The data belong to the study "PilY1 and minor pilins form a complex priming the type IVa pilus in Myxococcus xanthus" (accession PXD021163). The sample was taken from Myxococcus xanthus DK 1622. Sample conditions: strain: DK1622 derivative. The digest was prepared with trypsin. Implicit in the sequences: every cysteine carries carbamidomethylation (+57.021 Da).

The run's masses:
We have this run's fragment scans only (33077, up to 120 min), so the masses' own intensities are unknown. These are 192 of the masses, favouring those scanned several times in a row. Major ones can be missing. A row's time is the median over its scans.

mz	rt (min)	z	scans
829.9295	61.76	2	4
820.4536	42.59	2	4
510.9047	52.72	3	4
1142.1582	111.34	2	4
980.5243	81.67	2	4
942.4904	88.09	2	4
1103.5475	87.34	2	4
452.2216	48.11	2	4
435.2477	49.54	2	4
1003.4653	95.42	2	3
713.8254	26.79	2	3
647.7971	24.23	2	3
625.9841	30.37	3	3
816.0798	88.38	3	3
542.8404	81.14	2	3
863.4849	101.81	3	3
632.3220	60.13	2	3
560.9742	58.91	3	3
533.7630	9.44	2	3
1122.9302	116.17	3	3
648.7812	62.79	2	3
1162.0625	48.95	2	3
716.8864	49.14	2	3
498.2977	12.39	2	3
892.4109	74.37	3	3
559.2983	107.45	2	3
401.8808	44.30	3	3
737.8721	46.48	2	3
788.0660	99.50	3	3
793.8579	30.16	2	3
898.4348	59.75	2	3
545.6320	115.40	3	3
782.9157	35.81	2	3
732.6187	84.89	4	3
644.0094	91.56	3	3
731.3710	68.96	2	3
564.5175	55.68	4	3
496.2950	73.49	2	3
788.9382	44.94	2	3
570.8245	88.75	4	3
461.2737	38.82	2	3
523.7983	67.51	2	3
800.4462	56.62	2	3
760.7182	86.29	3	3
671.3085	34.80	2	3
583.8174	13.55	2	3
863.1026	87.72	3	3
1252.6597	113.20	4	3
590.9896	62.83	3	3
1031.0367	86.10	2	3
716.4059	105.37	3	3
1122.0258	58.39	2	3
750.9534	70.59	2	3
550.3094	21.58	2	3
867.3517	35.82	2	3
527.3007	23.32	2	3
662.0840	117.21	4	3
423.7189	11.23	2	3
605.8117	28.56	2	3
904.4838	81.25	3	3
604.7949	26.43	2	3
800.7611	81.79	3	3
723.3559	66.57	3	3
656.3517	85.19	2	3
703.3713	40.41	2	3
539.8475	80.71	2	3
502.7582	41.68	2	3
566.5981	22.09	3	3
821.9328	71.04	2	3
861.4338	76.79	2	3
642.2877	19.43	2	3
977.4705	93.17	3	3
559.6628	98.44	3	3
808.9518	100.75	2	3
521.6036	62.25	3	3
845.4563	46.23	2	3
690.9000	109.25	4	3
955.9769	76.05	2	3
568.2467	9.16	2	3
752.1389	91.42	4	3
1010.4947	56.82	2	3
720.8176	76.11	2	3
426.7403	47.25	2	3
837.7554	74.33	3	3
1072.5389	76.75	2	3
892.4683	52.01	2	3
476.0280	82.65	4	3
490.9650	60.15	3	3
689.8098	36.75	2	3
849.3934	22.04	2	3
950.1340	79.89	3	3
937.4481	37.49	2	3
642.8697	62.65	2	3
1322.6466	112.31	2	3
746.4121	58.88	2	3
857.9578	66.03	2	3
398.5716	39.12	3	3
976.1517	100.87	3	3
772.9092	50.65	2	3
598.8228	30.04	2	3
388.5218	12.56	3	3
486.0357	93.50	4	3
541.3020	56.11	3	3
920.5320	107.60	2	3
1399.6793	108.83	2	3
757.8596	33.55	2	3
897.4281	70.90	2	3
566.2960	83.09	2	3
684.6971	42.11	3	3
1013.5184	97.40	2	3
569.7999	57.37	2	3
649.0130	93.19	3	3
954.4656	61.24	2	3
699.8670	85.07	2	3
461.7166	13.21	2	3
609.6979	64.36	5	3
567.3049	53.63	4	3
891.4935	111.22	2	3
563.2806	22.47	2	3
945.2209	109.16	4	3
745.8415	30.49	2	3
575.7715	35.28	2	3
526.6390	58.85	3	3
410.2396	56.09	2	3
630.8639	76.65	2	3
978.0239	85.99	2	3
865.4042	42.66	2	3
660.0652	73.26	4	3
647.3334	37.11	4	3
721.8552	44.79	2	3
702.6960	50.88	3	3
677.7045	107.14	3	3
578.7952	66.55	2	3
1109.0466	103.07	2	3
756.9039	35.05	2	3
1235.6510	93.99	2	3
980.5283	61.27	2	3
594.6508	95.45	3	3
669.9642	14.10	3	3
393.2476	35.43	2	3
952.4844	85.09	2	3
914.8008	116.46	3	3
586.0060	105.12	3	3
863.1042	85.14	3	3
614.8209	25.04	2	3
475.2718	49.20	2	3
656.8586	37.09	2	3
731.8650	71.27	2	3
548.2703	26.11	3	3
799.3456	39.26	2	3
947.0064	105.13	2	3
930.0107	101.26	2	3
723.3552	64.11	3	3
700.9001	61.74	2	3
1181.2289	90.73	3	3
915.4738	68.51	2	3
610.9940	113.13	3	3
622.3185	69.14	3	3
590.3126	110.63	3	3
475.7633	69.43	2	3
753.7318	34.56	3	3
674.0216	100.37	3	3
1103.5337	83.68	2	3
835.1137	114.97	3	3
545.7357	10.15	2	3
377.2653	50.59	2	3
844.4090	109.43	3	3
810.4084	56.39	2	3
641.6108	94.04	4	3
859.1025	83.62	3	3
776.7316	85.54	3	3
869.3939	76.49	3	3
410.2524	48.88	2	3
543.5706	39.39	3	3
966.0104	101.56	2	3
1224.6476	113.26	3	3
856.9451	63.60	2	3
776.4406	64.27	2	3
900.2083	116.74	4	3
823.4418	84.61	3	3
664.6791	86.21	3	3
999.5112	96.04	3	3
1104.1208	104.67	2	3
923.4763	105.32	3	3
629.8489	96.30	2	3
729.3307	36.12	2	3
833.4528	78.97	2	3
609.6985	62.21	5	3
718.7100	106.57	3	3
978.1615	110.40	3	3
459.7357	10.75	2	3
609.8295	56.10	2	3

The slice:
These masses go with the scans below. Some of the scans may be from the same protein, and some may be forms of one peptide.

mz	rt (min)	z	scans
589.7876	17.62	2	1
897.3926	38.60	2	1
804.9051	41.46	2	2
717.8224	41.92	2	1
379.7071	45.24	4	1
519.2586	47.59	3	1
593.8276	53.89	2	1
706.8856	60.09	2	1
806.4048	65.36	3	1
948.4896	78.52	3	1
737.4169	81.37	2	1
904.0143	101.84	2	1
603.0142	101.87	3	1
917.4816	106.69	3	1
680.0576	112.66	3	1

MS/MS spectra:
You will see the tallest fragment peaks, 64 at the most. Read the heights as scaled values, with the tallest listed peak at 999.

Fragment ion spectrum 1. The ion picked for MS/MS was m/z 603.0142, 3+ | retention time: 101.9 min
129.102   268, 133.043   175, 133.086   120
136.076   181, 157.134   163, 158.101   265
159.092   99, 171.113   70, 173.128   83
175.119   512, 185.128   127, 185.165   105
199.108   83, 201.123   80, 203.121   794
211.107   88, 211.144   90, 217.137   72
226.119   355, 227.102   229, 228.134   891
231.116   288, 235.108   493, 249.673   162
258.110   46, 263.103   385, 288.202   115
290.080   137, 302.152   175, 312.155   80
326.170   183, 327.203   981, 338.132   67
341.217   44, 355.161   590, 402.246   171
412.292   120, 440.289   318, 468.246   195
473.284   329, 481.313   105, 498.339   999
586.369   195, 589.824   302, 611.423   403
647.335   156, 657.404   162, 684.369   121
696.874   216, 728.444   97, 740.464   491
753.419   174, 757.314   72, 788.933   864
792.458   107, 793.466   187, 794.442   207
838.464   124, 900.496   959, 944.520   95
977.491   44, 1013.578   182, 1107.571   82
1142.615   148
Proposed peptide: VQVIPQELCELPLLR
Confidence in the match: 90%
Interpreted peaks:
175.119 → y1
288.202 → y2
498.339 → y4
249.673 → y4++
611.423 → y5
740.464 → y6
900.496 → y7
1013.578 → y8
1142.615 → y9
684.369 → y11++
228.134 → b2
327.203 → b3
440.289 → b4
794.442 → b7
481.313 → y4-NH3
211.107 → b2-NH3
412.292 → a4
211.144 → int. IP
226.119 → int. PQ
258.110 → int. QE
290.080 → int. CE
341.217 → int. QVI
355.161 → int. PQE
468.246 → int. IPQE
757.314 → int. PQELCE
133.043 → imm. C(cam)
Further peaks fit a co-eluting peptide: DFLPEVYSEAALALNR, charge 3, m/z 603.32; its peaks: b2 263.103, y3 402.246, y4 473.284, y5 586.369, y6 657.404, y7 728.444, y9 944.520, y10 1107.571

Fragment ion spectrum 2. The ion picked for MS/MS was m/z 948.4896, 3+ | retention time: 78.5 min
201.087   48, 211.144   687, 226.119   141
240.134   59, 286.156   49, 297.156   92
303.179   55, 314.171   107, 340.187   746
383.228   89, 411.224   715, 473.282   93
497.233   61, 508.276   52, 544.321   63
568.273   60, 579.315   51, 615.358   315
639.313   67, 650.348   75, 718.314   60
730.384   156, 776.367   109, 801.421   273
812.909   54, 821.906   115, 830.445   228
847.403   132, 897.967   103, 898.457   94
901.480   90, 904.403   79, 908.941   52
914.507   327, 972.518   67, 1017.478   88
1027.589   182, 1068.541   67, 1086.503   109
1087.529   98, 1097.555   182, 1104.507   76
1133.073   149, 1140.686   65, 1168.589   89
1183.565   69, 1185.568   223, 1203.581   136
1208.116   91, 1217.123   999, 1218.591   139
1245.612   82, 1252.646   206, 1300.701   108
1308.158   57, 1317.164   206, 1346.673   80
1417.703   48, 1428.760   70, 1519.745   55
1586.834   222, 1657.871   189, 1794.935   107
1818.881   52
Proposed peptide: PLEAPAAGAEAAHAGTQCLILADAAGLGAR
Confidence in the match: 90%
Interpreted peaks:
303.179 → y3
473.282 → y5
544.321 → y6
615.358 → y7
730.384 → y8
801.421 → y9
914.507 → y10
1027.589 → y11
1300.701 → y13
1428.760 → y14
1586.834 → y16
1657.871 → y17
1794.935 → y18
897.967 → y18++
1097.555 → y23++
1133.073 → y24++
1168.589 → y25++
1217.123 → y26++
1252.646 → y27++
1317.164 → y28++
211.144 → b2
340.187 → b3
411.224 → b4
508.276 → b5
579.315 → b6
650.348 → b7
908.941 → b19++
1208.116 → y26-H2O++
1308.158 → y28-H2O++
383.228 → a4
201.087 → int. EA
240.134 → int. APA
297.156 → int. PAAG
314.171 → int. LEA
497.233 → int. PAAGAE
Further peaks fit a co-eluting peptide: TASTHGYWLSVPQATGTDAAPVMDQLK, charge 3, m/z 949.13; its peaks: b7 718.314, y7 830.445, y8 901.480, y9 972.518, b9 1017.478, b10 1104.507, b11 1203.581, y12 1245.612, y14 1417.703

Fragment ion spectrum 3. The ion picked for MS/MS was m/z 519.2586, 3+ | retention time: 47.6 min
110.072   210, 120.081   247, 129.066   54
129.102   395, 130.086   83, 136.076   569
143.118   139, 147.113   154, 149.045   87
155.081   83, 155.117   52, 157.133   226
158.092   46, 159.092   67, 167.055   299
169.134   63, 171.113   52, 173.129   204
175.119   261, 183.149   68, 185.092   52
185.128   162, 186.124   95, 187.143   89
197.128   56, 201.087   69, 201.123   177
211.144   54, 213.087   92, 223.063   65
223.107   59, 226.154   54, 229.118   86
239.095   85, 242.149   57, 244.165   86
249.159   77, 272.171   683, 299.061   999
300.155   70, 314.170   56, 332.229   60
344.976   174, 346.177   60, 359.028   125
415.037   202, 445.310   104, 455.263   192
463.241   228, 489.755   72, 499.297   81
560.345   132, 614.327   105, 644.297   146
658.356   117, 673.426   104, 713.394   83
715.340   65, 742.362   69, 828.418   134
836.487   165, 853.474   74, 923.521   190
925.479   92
Proposed peptide: VEALEAEVAGAEDPR
Confidence in the match: 99%
Interpreted peaks:
175.119 → y1
272.171 → y2
644.297 → y6
715.340 → y7
229.118 → b2
300.155 → b3
742.362 → b7
158.092 → y1-NH3
201.123 → a2

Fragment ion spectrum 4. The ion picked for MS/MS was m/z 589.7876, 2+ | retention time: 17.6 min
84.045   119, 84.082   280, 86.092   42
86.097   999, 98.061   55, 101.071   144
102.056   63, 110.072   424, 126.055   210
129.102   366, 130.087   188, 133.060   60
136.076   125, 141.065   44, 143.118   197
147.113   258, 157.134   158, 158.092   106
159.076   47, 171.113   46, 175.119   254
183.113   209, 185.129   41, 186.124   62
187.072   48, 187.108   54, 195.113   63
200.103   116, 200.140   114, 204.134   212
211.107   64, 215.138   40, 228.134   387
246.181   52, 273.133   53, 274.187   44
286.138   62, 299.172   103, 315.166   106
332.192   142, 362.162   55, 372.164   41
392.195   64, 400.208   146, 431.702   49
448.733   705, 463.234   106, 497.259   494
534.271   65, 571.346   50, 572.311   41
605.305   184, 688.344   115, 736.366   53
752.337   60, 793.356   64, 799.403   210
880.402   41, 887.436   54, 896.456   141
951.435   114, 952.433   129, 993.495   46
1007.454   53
Proposed peptide: LNAQM(ox)AAMQGK
Confidence in the match: 99%
Interpreted peaks:
147.113 → y1
204.134 → y2
332.192 → y3
463.234 → y4
534.271 → y5
605.305 → y6
752.337 → y7
880.402 → y8
951.435 → y9
228.134 → b2
299.172 → b3
129.102 → y1-H2O
130.087 → y1-NH3
186.124 → y2-H2O
187.108 → y2-NH3
315.166 → y3-NH3
688.344 → y7-CH4SO
887.436 → y9-CH4SO
211.107 → b2-NH3
200.140 → a2
84.045 → imm. Q-NH3
84.082 → imm. K-NH3
86.097 → imm. L/I
101.071 → imm. Q
952.433 → y9 M+1

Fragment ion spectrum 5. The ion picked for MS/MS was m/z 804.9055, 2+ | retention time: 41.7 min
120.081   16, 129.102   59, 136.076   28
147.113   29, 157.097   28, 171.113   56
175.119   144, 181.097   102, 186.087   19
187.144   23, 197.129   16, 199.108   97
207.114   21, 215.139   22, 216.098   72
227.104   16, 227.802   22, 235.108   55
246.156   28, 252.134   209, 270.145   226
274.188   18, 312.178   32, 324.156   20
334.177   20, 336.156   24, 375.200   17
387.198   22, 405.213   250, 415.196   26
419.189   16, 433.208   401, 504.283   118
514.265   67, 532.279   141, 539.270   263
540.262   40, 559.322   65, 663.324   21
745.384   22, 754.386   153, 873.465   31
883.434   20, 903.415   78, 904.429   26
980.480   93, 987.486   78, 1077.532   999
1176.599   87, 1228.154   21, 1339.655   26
Proposed peptide: PTAYVPPEPGGGVPDR
Confidence in the match: 90%
Interpreted peaks:
175.119 → y1
387.198 → y3
754.386 → y8
883.434 → y9
980.480 → y10
1077.532 → y11
539.270 → y11++
1176.599 → y12
1339.655 → y13
199.108 → b2
270.145 → b3
433.208 → b4
532.279 → b5
181.097 → b2-H2O
252.134 → b3-H2O
415.196 → b4-H2O
514.265 → b5-H2O
171.113 → a2
405.213 → a4
504.283 → a5
129.102 → int. GV-CO
157.097 → int. GV
197.129 → int. VP
207.114 → int. AY-CO
227.104 → int. PE
235.108 → int. AY
324.156 → int. PPE
334.177 → int. AYV
336.156 → int. TAY
136.076 → imm. Y

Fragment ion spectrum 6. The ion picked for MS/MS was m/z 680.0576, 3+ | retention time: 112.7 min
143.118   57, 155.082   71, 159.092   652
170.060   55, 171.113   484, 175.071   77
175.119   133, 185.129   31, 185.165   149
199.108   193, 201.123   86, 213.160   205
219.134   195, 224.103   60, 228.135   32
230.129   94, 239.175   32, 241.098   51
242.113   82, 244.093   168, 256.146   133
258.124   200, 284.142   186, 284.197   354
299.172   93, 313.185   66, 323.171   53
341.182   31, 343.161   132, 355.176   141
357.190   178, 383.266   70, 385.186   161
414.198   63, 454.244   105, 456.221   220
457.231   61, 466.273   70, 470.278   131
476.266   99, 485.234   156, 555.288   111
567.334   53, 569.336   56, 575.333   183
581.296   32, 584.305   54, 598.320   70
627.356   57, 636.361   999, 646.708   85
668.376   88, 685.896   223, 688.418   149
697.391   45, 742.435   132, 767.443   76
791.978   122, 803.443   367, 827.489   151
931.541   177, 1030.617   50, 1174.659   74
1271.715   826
Proposed peptide: TPWAVLVPGSVKDIVAMVR
Confidence in the match: 99%
Interpreted peaks:
175.119 → y1
476.266 → y4
575.333 → y5
688.418 → y6
803.443 → y7
931.541 → y8
466.273 → y8++
1030.617 → y9
1174.659 → y11
1271.715 → y12
636.361 → y12++
685.896 → y13++
742.435 → y14++
791.978 → y15++
827.489 → y16++
199.108 → b2
385.186 → b3
456.221 → b4
555.288 → b5
668.376 → b6
767.443 → b7
627.356 → y12-H2O++
171.113 → a2
357.190 → a3
155.082 → int. PG
185.165 → int. VL-CO
213.160 → int. VL
224.103 → int. PGS-H2O
230.129 → int. WA-CO
242.113 → int. PGS
256.146 → int. PW-CO
258.124 → int. WA
284.142 → int. PW
284.197 → int. AVL
341.182 → int. VPGS
355.176 → int. PWA
383.266 → int. AVLV
454.244 → int. PWAV
470.278 → int. WAVL
584.305 → int. PGSVKD
159.092 → imm. W

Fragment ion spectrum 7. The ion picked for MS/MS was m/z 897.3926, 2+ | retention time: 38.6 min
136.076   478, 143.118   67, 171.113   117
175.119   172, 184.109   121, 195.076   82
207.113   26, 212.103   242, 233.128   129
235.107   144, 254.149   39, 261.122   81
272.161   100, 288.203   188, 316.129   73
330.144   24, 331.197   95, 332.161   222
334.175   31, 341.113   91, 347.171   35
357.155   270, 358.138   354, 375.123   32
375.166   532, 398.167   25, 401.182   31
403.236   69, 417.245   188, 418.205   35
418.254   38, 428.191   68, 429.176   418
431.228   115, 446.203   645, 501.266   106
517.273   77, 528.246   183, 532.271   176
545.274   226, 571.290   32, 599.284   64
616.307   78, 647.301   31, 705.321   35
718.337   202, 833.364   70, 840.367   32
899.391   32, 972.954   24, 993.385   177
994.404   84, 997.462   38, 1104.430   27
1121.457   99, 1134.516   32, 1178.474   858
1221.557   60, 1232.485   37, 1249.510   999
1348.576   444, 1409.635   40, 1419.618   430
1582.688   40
Proposed peptide: NPYAVAGQCDADDELR
Confidence in the match: 99%
Interpreted peaks:
175.119 → y1
288.203 → y2
417.245 → y3
532.271 → y4
647.301 → y5
718.337 → y6
833.364 → y7
993.385 → y8
1121.457 → y9
1178.474 → y10
1249.510 → y11
1348.576 → y12
1419.618 → y13
1582.688 → y14
840.367 → y15++
212.103 → b2
375.166 → b3
446.203 → b4
545.274 → b5
616.307 → b6
1104.430 → y9-NH3
1232.485 → y11-NH3
195.076 → b2-NH3
357.155 → b3-H2O
358.138 → b3-NH3
428.191 → b4-H2O
429.176 → b4-NH3
528.246 → b5-NH3
599.284 → b6-NH3
184.109 → a2
347.171 → a3
517.273 → a5
143.118 → int. AV-CO
171.113 → int. AV
207.113 → int. YA-CO
233.128 → int. PY-CO
235.107 → int. YA
261.122 → int. PY
332.161 → int. PYA
334.175 → int. YAV
431.228 → int. PYAV
136.076 → imm. Y

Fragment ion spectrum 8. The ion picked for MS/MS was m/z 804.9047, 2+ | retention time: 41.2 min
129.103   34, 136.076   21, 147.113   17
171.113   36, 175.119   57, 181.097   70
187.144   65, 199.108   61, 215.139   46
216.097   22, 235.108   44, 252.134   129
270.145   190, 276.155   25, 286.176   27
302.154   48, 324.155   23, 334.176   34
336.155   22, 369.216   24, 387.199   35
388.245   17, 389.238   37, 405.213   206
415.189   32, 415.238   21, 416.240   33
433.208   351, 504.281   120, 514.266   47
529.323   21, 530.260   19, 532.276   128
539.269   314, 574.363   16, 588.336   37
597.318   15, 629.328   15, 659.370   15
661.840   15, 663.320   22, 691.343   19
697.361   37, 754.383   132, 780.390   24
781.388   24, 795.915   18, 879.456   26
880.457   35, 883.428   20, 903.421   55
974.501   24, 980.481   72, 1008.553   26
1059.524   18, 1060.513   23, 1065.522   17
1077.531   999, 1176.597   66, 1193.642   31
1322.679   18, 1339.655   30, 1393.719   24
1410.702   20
The same precursor as scan 5. Recurring here: that scan's y3, y8, y9, y10, y11, y11++, y12 and y13.
Proposed peptide: PTAYVPPEPGGGVPDR
Confidence in the match: 90%
Interpreted peaks:
175.119 → y1
387.199 → y3
754.383 → y8
883.428 → y9
980.481 → y10
1077.531 → y11
539.269 → y11++
1176.597 → y12
1339.655 → y13
1410.702 → y14
199.108 → b2
270.145 → b3
433.208 → b4
532.276 → b5
629.328 → b6
1059.524 → y11-H2O
1060.513 → y11-NH3
530.260 → y11-H2O++
181.097 → b2-H2O
252.134 → b3-H2O
514.266 → b5-H2O
171.113 → a2
405.213 → a4
504.281 → a5
235.108 → int. AY
324.155 → int. PPE
334.176 → int. AYV
336.155 → int. TAY
136.076 → imm. Y

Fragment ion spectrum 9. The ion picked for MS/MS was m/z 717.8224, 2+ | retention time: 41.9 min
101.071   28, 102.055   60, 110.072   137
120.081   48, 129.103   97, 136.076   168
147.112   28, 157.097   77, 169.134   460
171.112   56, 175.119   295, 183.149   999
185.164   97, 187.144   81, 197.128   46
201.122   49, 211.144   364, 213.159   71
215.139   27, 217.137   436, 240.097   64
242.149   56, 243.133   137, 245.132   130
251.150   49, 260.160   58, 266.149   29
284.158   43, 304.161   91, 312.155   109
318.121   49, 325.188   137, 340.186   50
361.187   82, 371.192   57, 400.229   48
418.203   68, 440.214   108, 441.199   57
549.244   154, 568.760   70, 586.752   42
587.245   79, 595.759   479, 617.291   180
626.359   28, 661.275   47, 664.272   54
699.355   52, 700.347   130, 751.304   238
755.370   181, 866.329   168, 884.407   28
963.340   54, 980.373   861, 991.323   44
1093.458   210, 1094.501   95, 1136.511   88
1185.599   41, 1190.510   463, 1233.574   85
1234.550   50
Proposed peptide: LMPINDSDMGGER
Confidence in the match: 99%
Interpreted peaks:
175.119 → y1
304.161 → y2
361.187 → y3
418.203 → y4
549.244 → y5
664.272 → y6
751.304 → y7
866.329 → y8
980.373 → y9
1093.458 → y10
1190.510 → y11
595.759 → y11++
661.275 → y12++
245.132 → b2
963.340 → y9-NH3
586.752 → y11-H2O++
587.245 → y11-NH3++
217.137 → a2
183.149 → int. PI-CO
211.144 → int. PI
325.188 → int. PIN
440.214 → int. PIND
102.055 → imm. E

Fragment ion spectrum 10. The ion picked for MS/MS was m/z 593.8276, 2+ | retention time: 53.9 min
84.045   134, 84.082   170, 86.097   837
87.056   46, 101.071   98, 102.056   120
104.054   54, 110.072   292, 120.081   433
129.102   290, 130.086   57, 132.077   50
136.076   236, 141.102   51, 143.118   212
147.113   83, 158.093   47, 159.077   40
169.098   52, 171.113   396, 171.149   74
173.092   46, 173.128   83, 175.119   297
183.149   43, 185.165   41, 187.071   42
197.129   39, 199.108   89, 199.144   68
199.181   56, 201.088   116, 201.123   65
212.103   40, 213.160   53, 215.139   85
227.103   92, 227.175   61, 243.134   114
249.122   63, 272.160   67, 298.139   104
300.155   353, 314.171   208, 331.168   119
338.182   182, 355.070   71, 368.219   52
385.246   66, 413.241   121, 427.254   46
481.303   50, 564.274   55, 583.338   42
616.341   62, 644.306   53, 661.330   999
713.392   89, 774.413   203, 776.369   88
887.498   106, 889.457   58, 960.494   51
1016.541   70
Proposed peptide: VAELLPPEYR
Confidence in the match: 99%
Interpreted peaks:
175.119 → y1
338.182 → y2
564.274 → y4
661.330 → y5
331.168 → y5++
774.413 → y6
887.498 → y7
1016.541 → y8
171.113 → b2
300.155 → b3
413.241 → b4
158.093 → y1-NH3
644.306 → y5-NH3
143.118 → a2
272.160 → a3
385.246 → a4
173.092 → int. AE-CO
199.108 → int. PE-CO
199.181 → int. LL-CO
201.088 → int. AE
215.139 → int. EL-CO
227.103 → int. PE
227.175 → int. LL
243.134 → int. EL
314.171 → int. AEL
427.254 → int. AELL
84.045 → imm. E-H2O
86.097 → imm. L/I
102.056 → imm. E
136.076 → imm. Y

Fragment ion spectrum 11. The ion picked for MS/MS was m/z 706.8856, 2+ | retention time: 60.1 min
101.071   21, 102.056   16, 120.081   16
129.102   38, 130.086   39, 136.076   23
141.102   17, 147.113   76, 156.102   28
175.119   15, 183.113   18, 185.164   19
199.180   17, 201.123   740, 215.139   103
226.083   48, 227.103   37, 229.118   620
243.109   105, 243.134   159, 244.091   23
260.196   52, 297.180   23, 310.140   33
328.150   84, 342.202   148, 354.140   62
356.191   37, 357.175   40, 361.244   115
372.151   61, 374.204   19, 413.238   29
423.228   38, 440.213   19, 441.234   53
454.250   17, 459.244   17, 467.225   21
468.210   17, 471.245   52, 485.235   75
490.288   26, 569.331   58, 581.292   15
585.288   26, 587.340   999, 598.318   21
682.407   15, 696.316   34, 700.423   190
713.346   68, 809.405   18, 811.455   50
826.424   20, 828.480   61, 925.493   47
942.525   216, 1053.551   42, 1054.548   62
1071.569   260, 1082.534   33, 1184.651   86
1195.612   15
Proposed peptide: DIIENQIPETLK
Confidence in the match: 99%
Interpreted peaks:
147.113 → y1
260.196 → y2
361.244 → y3
490.288 → y4
587.340 → y5
700.423 → y6
828.480 → y7
942.525 → y8
1071.569 → y9
1184.651 → y10
229.118 → b2
342.202 → b3
471.245 → b4
585.288 → b5
713.346 → b6
826.424 → b7
129.102 → y1-H2O
130.086 → y1-NH3
569.331 → y5-H2O
682.407 → y6-H2O
811.455 → y7-NH3
925.493 → y8-NH3
1053.551 → y9-H2O
1054.548 → y9-NH3
696.316 → b6-NH3
809.405 → b7-NH3
201.123 → a2
215.139 → int. TL
226.083 → int. EN-H2O
227.103 → int. PE
243.109 → int. NQ
243.134 → int. IE
244.091 → int. EN
310.140 → int. PET-H2O
328.150 → int. PET
354.140 → int. ENQ-H2O
356.191 → int. NQI
357.175 → int. IEN
372.151 → int. ENQ
441.234 → int. IPET
485.235 → int. IENQ
101.071 → imm. Q
102.056 → imm. E

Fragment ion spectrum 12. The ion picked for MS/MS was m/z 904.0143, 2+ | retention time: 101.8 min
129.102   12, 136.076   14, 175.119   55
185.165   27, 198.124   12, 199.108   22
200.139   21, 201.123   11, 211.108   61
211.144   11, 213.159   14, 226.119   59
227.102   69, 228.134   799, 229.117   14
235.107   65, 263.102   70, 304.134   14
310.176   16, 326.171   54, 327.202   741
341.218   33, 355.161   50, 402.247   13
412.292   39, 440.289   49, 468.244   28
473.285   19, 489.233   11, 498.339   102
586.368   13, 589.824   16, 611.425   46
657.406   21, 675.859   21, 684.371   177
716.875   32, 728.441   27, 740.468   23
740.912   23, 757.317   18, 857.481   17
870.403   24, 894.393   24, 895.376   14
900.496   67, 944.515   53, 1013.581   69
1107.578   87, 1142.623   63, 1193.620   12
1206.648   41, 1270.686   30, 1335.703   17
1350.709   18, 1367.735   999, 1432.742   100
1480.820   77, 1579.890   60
The same neutral mass as scan 1, at another charge and at about the same time. Shared peaks include scan 1's y1, y4, y5, y6, y7, y8, y9 and y11++.
Proposed peptide: VQVIPQELCELPLLR
Confidence in the match: 99%
Interpreted peaks:
175.119 → y1
498.339 → y4
611.425 → y5
740.468 → y6
900.496 → y7
1013.581 → y8
1142.623 → y9
1270.686 → y10
1367.735 → y11
684.371 → y11++
1480.820 → y12
740.912 → y12++
1579.890 → y13
228.134 → b2
327.202 → b3
440.289 → b4
1350.709 → y11-NH3
675.859 → y11-NH3++
211.108 → b2-NH3
310.176 → b3-NH3
200.139 → a2
412.292 → a4
185.165 → int. VI-CO
198.124 → int. PQ-CO
211.144 → int. IP
213.159 → int. VI
226.119 → int. PQ
341.218 → int. QVI
355.161 → int. PQE
468.244 → int. IPQE
757.317 → int. PQELCE
Further peaks fit a co-eluting peptide: DFLPEVYSEAALALNR, charge 2, m/z 904.47; its peaks: b2 263.102, y3 402.247, y4 473.285, y5 586.368, y6 657.406, y7 728.441, y8 857.481, y9 944.515, y10 1107.578, y11 1206.648, y13 1432.742

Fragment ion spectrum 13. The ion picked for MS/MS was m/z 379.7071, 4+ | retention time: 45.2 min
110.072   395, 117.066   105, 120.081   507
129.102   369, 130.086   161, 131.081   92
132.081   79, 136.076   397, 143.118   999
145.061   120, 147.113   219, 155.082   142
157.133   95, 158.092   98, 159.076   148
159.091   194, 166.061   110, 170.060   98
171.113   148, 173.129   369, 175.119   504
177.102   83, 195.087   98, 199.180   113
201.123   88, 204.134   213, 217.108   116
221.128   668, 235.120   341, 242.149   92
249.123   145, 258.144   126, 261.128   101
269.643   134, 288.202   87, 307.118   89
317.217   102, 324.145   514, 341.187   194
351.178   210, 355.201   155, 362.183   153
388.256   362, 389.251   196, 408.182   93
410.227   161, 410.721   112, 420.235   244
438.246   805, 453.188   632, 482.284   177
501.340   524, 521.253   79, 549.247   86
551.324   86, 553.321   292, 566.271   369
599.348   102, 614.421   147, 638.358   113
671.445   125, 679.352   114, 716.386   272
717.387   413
Proposed peptide: WHELLQASLPHGK
Confidence in the match: 99%
Interpreted peaks:
147.113 → y1
204.134 → y2
341.187 → y3
438.246 → y4
551.324 → y5
638.358 → y6
355.201 → y7++
324.145 → b2
453.188 → b3
566.271 → b4
679.352 → b5
129.102 → y1-H2O
130.086 → y1-NH3
420.235 → y4-H2O
410.227 → y8-H2O++
410.721 → y8-NH3++
110.072 → imm. H
159.091 → imm. W

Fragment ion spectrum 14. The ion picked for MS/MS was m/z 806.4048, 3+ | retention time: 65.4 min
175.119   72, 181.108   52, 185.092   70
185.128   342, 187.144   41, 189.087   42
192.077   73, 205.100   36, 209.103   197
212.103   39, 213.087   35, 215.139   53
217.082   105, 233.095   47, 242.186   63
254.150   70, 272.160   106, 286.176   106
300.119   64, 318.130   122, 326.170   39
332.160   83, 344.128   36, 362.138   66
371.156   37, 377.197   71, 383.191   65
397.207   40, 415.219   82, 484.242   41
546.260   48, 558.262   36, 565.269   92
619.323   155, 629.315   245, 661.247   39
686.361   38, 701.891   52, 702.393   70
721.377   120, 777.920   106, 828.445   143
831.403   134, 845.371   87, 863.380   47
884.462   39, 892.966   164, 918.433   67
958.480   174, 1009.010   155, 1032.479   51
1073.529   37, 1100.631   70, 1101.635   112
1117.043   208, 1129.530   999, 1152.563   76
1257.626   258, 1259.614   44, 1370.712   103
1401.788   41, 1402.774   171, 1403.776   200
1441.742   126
Proposed peptide: LASETMETIAIKPNSPDIEAMR
Confidence in the match: 99%
Interpreted peaks:
175.119 → y1
377.197 → y3
619.323 → y5
831.403 → y7
918.433 → y8
1032.479 → y9
1129.530 → y10
565.269 → y10++
1257.626 → y11
629.315 → y11++
1370.712 → y12
1441.742 → y13
721.377 → y13++
777.920 → y14++
828.445 → y15++
892.966 → y16++
958.480 → y17++
1009.010 → y18++
1073.529 → y19++
1117.043 → y20++
1152.563 → y21++
185.128 → b2
272.160 → b3
863.380 → b8
254.150 → b3-H2O
383.191 → b4-H2O
484.242 → b5-H2O
845.371 → b8-H2O
185.092 → int. SP
187.144 → int. TI-CO
189.087 → int. SE-CO
205.100 → int. TM-CO
212.103 → int. PN
213.087 → int. PD
215.139 → int. TI
217.082 → int. SE
233.095 → int. TM
242.186 → int. IK
286.176 → int. TIA
300.119 → int. SPD
318.130 → int. SET
326.170 → int. PDI
344.128 → int. ETM-H2O
362.138 → int. ETM
415.219 → int. ETIA

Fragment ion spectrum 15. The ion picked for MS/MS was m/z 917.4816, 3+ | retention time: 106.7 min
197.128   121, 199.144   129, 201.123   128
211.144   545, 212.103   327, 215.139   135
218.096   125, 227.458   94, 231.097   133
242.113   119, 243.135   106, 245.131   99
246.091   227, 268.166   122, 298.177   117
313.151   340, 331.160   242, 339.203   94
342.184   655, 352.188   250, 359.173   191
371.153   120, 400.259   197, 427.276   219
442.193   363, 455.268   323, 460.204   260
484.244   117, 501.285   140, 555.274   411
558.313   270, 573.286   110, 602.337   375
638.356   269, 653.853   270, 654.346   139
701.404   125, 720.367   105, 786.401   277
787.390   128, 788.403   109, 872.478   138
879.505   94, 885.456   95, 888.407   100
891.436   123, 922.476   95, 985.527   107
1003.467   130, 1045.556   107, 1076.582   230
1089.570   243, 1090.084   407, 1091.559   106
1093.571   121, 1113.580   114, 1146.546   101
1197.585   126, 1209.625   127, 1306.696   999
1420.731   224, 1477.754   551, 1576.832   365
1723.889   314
Proposed peptide: ASATELPIMIFVGNPGCIQIHTGPVK
Confidence in the match: 90%
Interpreted peaks:
400.259 → y4
638.356 → y6
879.505 → y8
1209.625 → y11
1306.696 → y12
653.853 → y12++
1420.731 → y13
1477.754 → y14
1576.832 → y15
1723.889 → y16
1089.570 → y20++
331.160 → b4
460.204 → b5
573.286 → b6
212.103 → b3-H2O
313.151 → b4-H2O
442.193 → b5-H2O
555.274 → b6-H2O
197.128 → int. PV
211.144 → int. LP
215.139 → int. EL-CO
231.097 → int. TE
243.135 → int. EL
245.131 → int. IM
342.184 → int. PIM
455.268 → int. LPIM
602.337 → int. PIMIF
701.404 → int. PIMIFV

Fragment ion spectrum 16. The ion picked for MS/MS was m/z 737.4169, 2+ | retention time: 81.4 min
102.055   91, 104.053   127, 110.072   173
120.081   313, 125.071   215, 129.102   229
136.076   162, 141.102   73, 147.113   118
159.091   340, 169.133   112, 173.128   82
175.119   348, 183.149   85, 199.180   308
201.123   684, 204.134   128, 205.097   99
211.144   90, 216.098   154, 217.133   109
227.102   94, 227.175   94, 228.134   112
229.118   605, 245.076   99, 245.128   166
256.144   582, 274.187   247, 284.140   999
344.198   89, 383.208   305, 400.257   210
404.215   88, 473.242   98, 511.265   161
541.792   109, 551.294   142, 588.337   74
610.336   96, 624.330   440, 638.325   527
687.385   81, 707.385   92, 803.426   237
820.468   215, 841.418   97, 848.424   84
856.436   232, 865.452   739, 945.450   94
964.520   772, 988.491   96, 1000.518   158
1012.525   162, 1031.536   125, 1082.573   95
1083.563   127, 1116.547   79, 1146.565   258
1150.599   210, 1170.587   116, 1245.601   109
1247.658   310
Proposed peptide: LLPWVQVSGGVYR
Confidence in the match: 99%
Interpreted peaks:
175.119 → y1
551.294 → y5
638.325 → y6
865.452 → y8
964.520 → y9
1150.599 → y10
1247.658 → y11
624.330 → y11++
227.175 → b2
848.424 → y8-NH3
199.180 → a2
383.208 → int. PWV
511.265 → int. PWVQ
610.336 → int. PWVQV
136.076 → imm. Y
159.091 → imm. W
Further peaks fit a co-eluting peptide: DLVDDLSQALDAAK, charge 2, m/z 737.38; its peaks: y1 147.113, b2 229.118, y4 404.215, y6 588.337, y8 803.426, y10 1031.536, y11 1146.565

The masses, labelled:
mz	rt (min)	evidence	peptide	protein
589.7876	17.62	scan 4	LNAQM(ox)AAMQGK	SCP-2 sterol transfer family protein (Q1D851)
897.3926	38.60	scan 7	NPYAVAGQCDADDELR	Lipoprotein (Q1DC89)
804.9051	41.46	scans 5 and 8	PTAYVPPEPGGGVPDR	agmX
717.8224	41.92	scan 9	LMPINDSDMGGER	Acyltransferase domain protein (Q1CZM1)
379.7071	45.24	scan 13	WHELLQASLPHGK	Oxygen-dependent FAD-linked oxidoreductase (Q1CZ98)
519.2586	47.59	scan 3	VEALEAEVAGAEDPR	Acyltransferase domain protein (Q1CZM1)
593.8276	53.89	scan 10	VAELLPPEYR	Acyltransferase domain protein (Q1CZM1)
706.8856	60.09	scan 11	DIIENQIPETLK	SCP-2 sterol transfer family protein (Q1D851)
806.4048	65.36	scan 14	LASETMETIAIKPNSPDIEAMR	Acyltransferase domain protein (Q1CZM1)
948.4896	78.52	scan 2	PLEAPAAGAEAAHAGTQCLILADAAGLGAR	-
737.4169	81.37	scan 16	LLPWVQVSGGVYR	Cyclic nucleotide-binding domain protein (Q1CYZ6)
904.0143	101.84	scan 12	VQVIPQELCELPLLR	Cyclic nucleotide-binding domain protein (Q1CYZ6)
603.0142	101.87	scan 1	VQVIPQELCELPLLR	Cyclic nucleotide-binding domain protein (Q1CYZ6)
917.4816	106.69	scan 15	ASATELPIMIFVGNPGCIQIHTGPVK	hemS
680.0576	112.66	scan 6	TPWAVLVPGSVKDIVAMVR	Oxygen-dependent FAD-linked oxidoreductase (Q1CZ98)

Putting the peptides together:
- Scans 1, 12 and 16: 2 peptides of Cyclic nucleotide-binding domain protein (MXAN_6248, Q1CYZ6). These scans cover residues 47-59 and 82-96 of its 469 residues.
- Scans 3, 9, 10 and 14: 4 peptides of Acyltransferase domain protein (MXAN_6017, Q1CZM1). These scans cover residues 88-109, 164-176, 192-206 and 217-226 of its 250 residues.
- Scans 4 and 11: 2 peptides of SCP-2 sterol transfer family protein (MXAN_2963, Q1D851). These scans cover residues 5-16 and 79-89 of its 107 residues.
- Scans 6 and 13: 2 peptides of Oxygen-dependent FAD-linked oxidoreductase (MXAN_6144, Q1CZ98). These scans cover residues 67-85 and 142-154 of its 482 residues.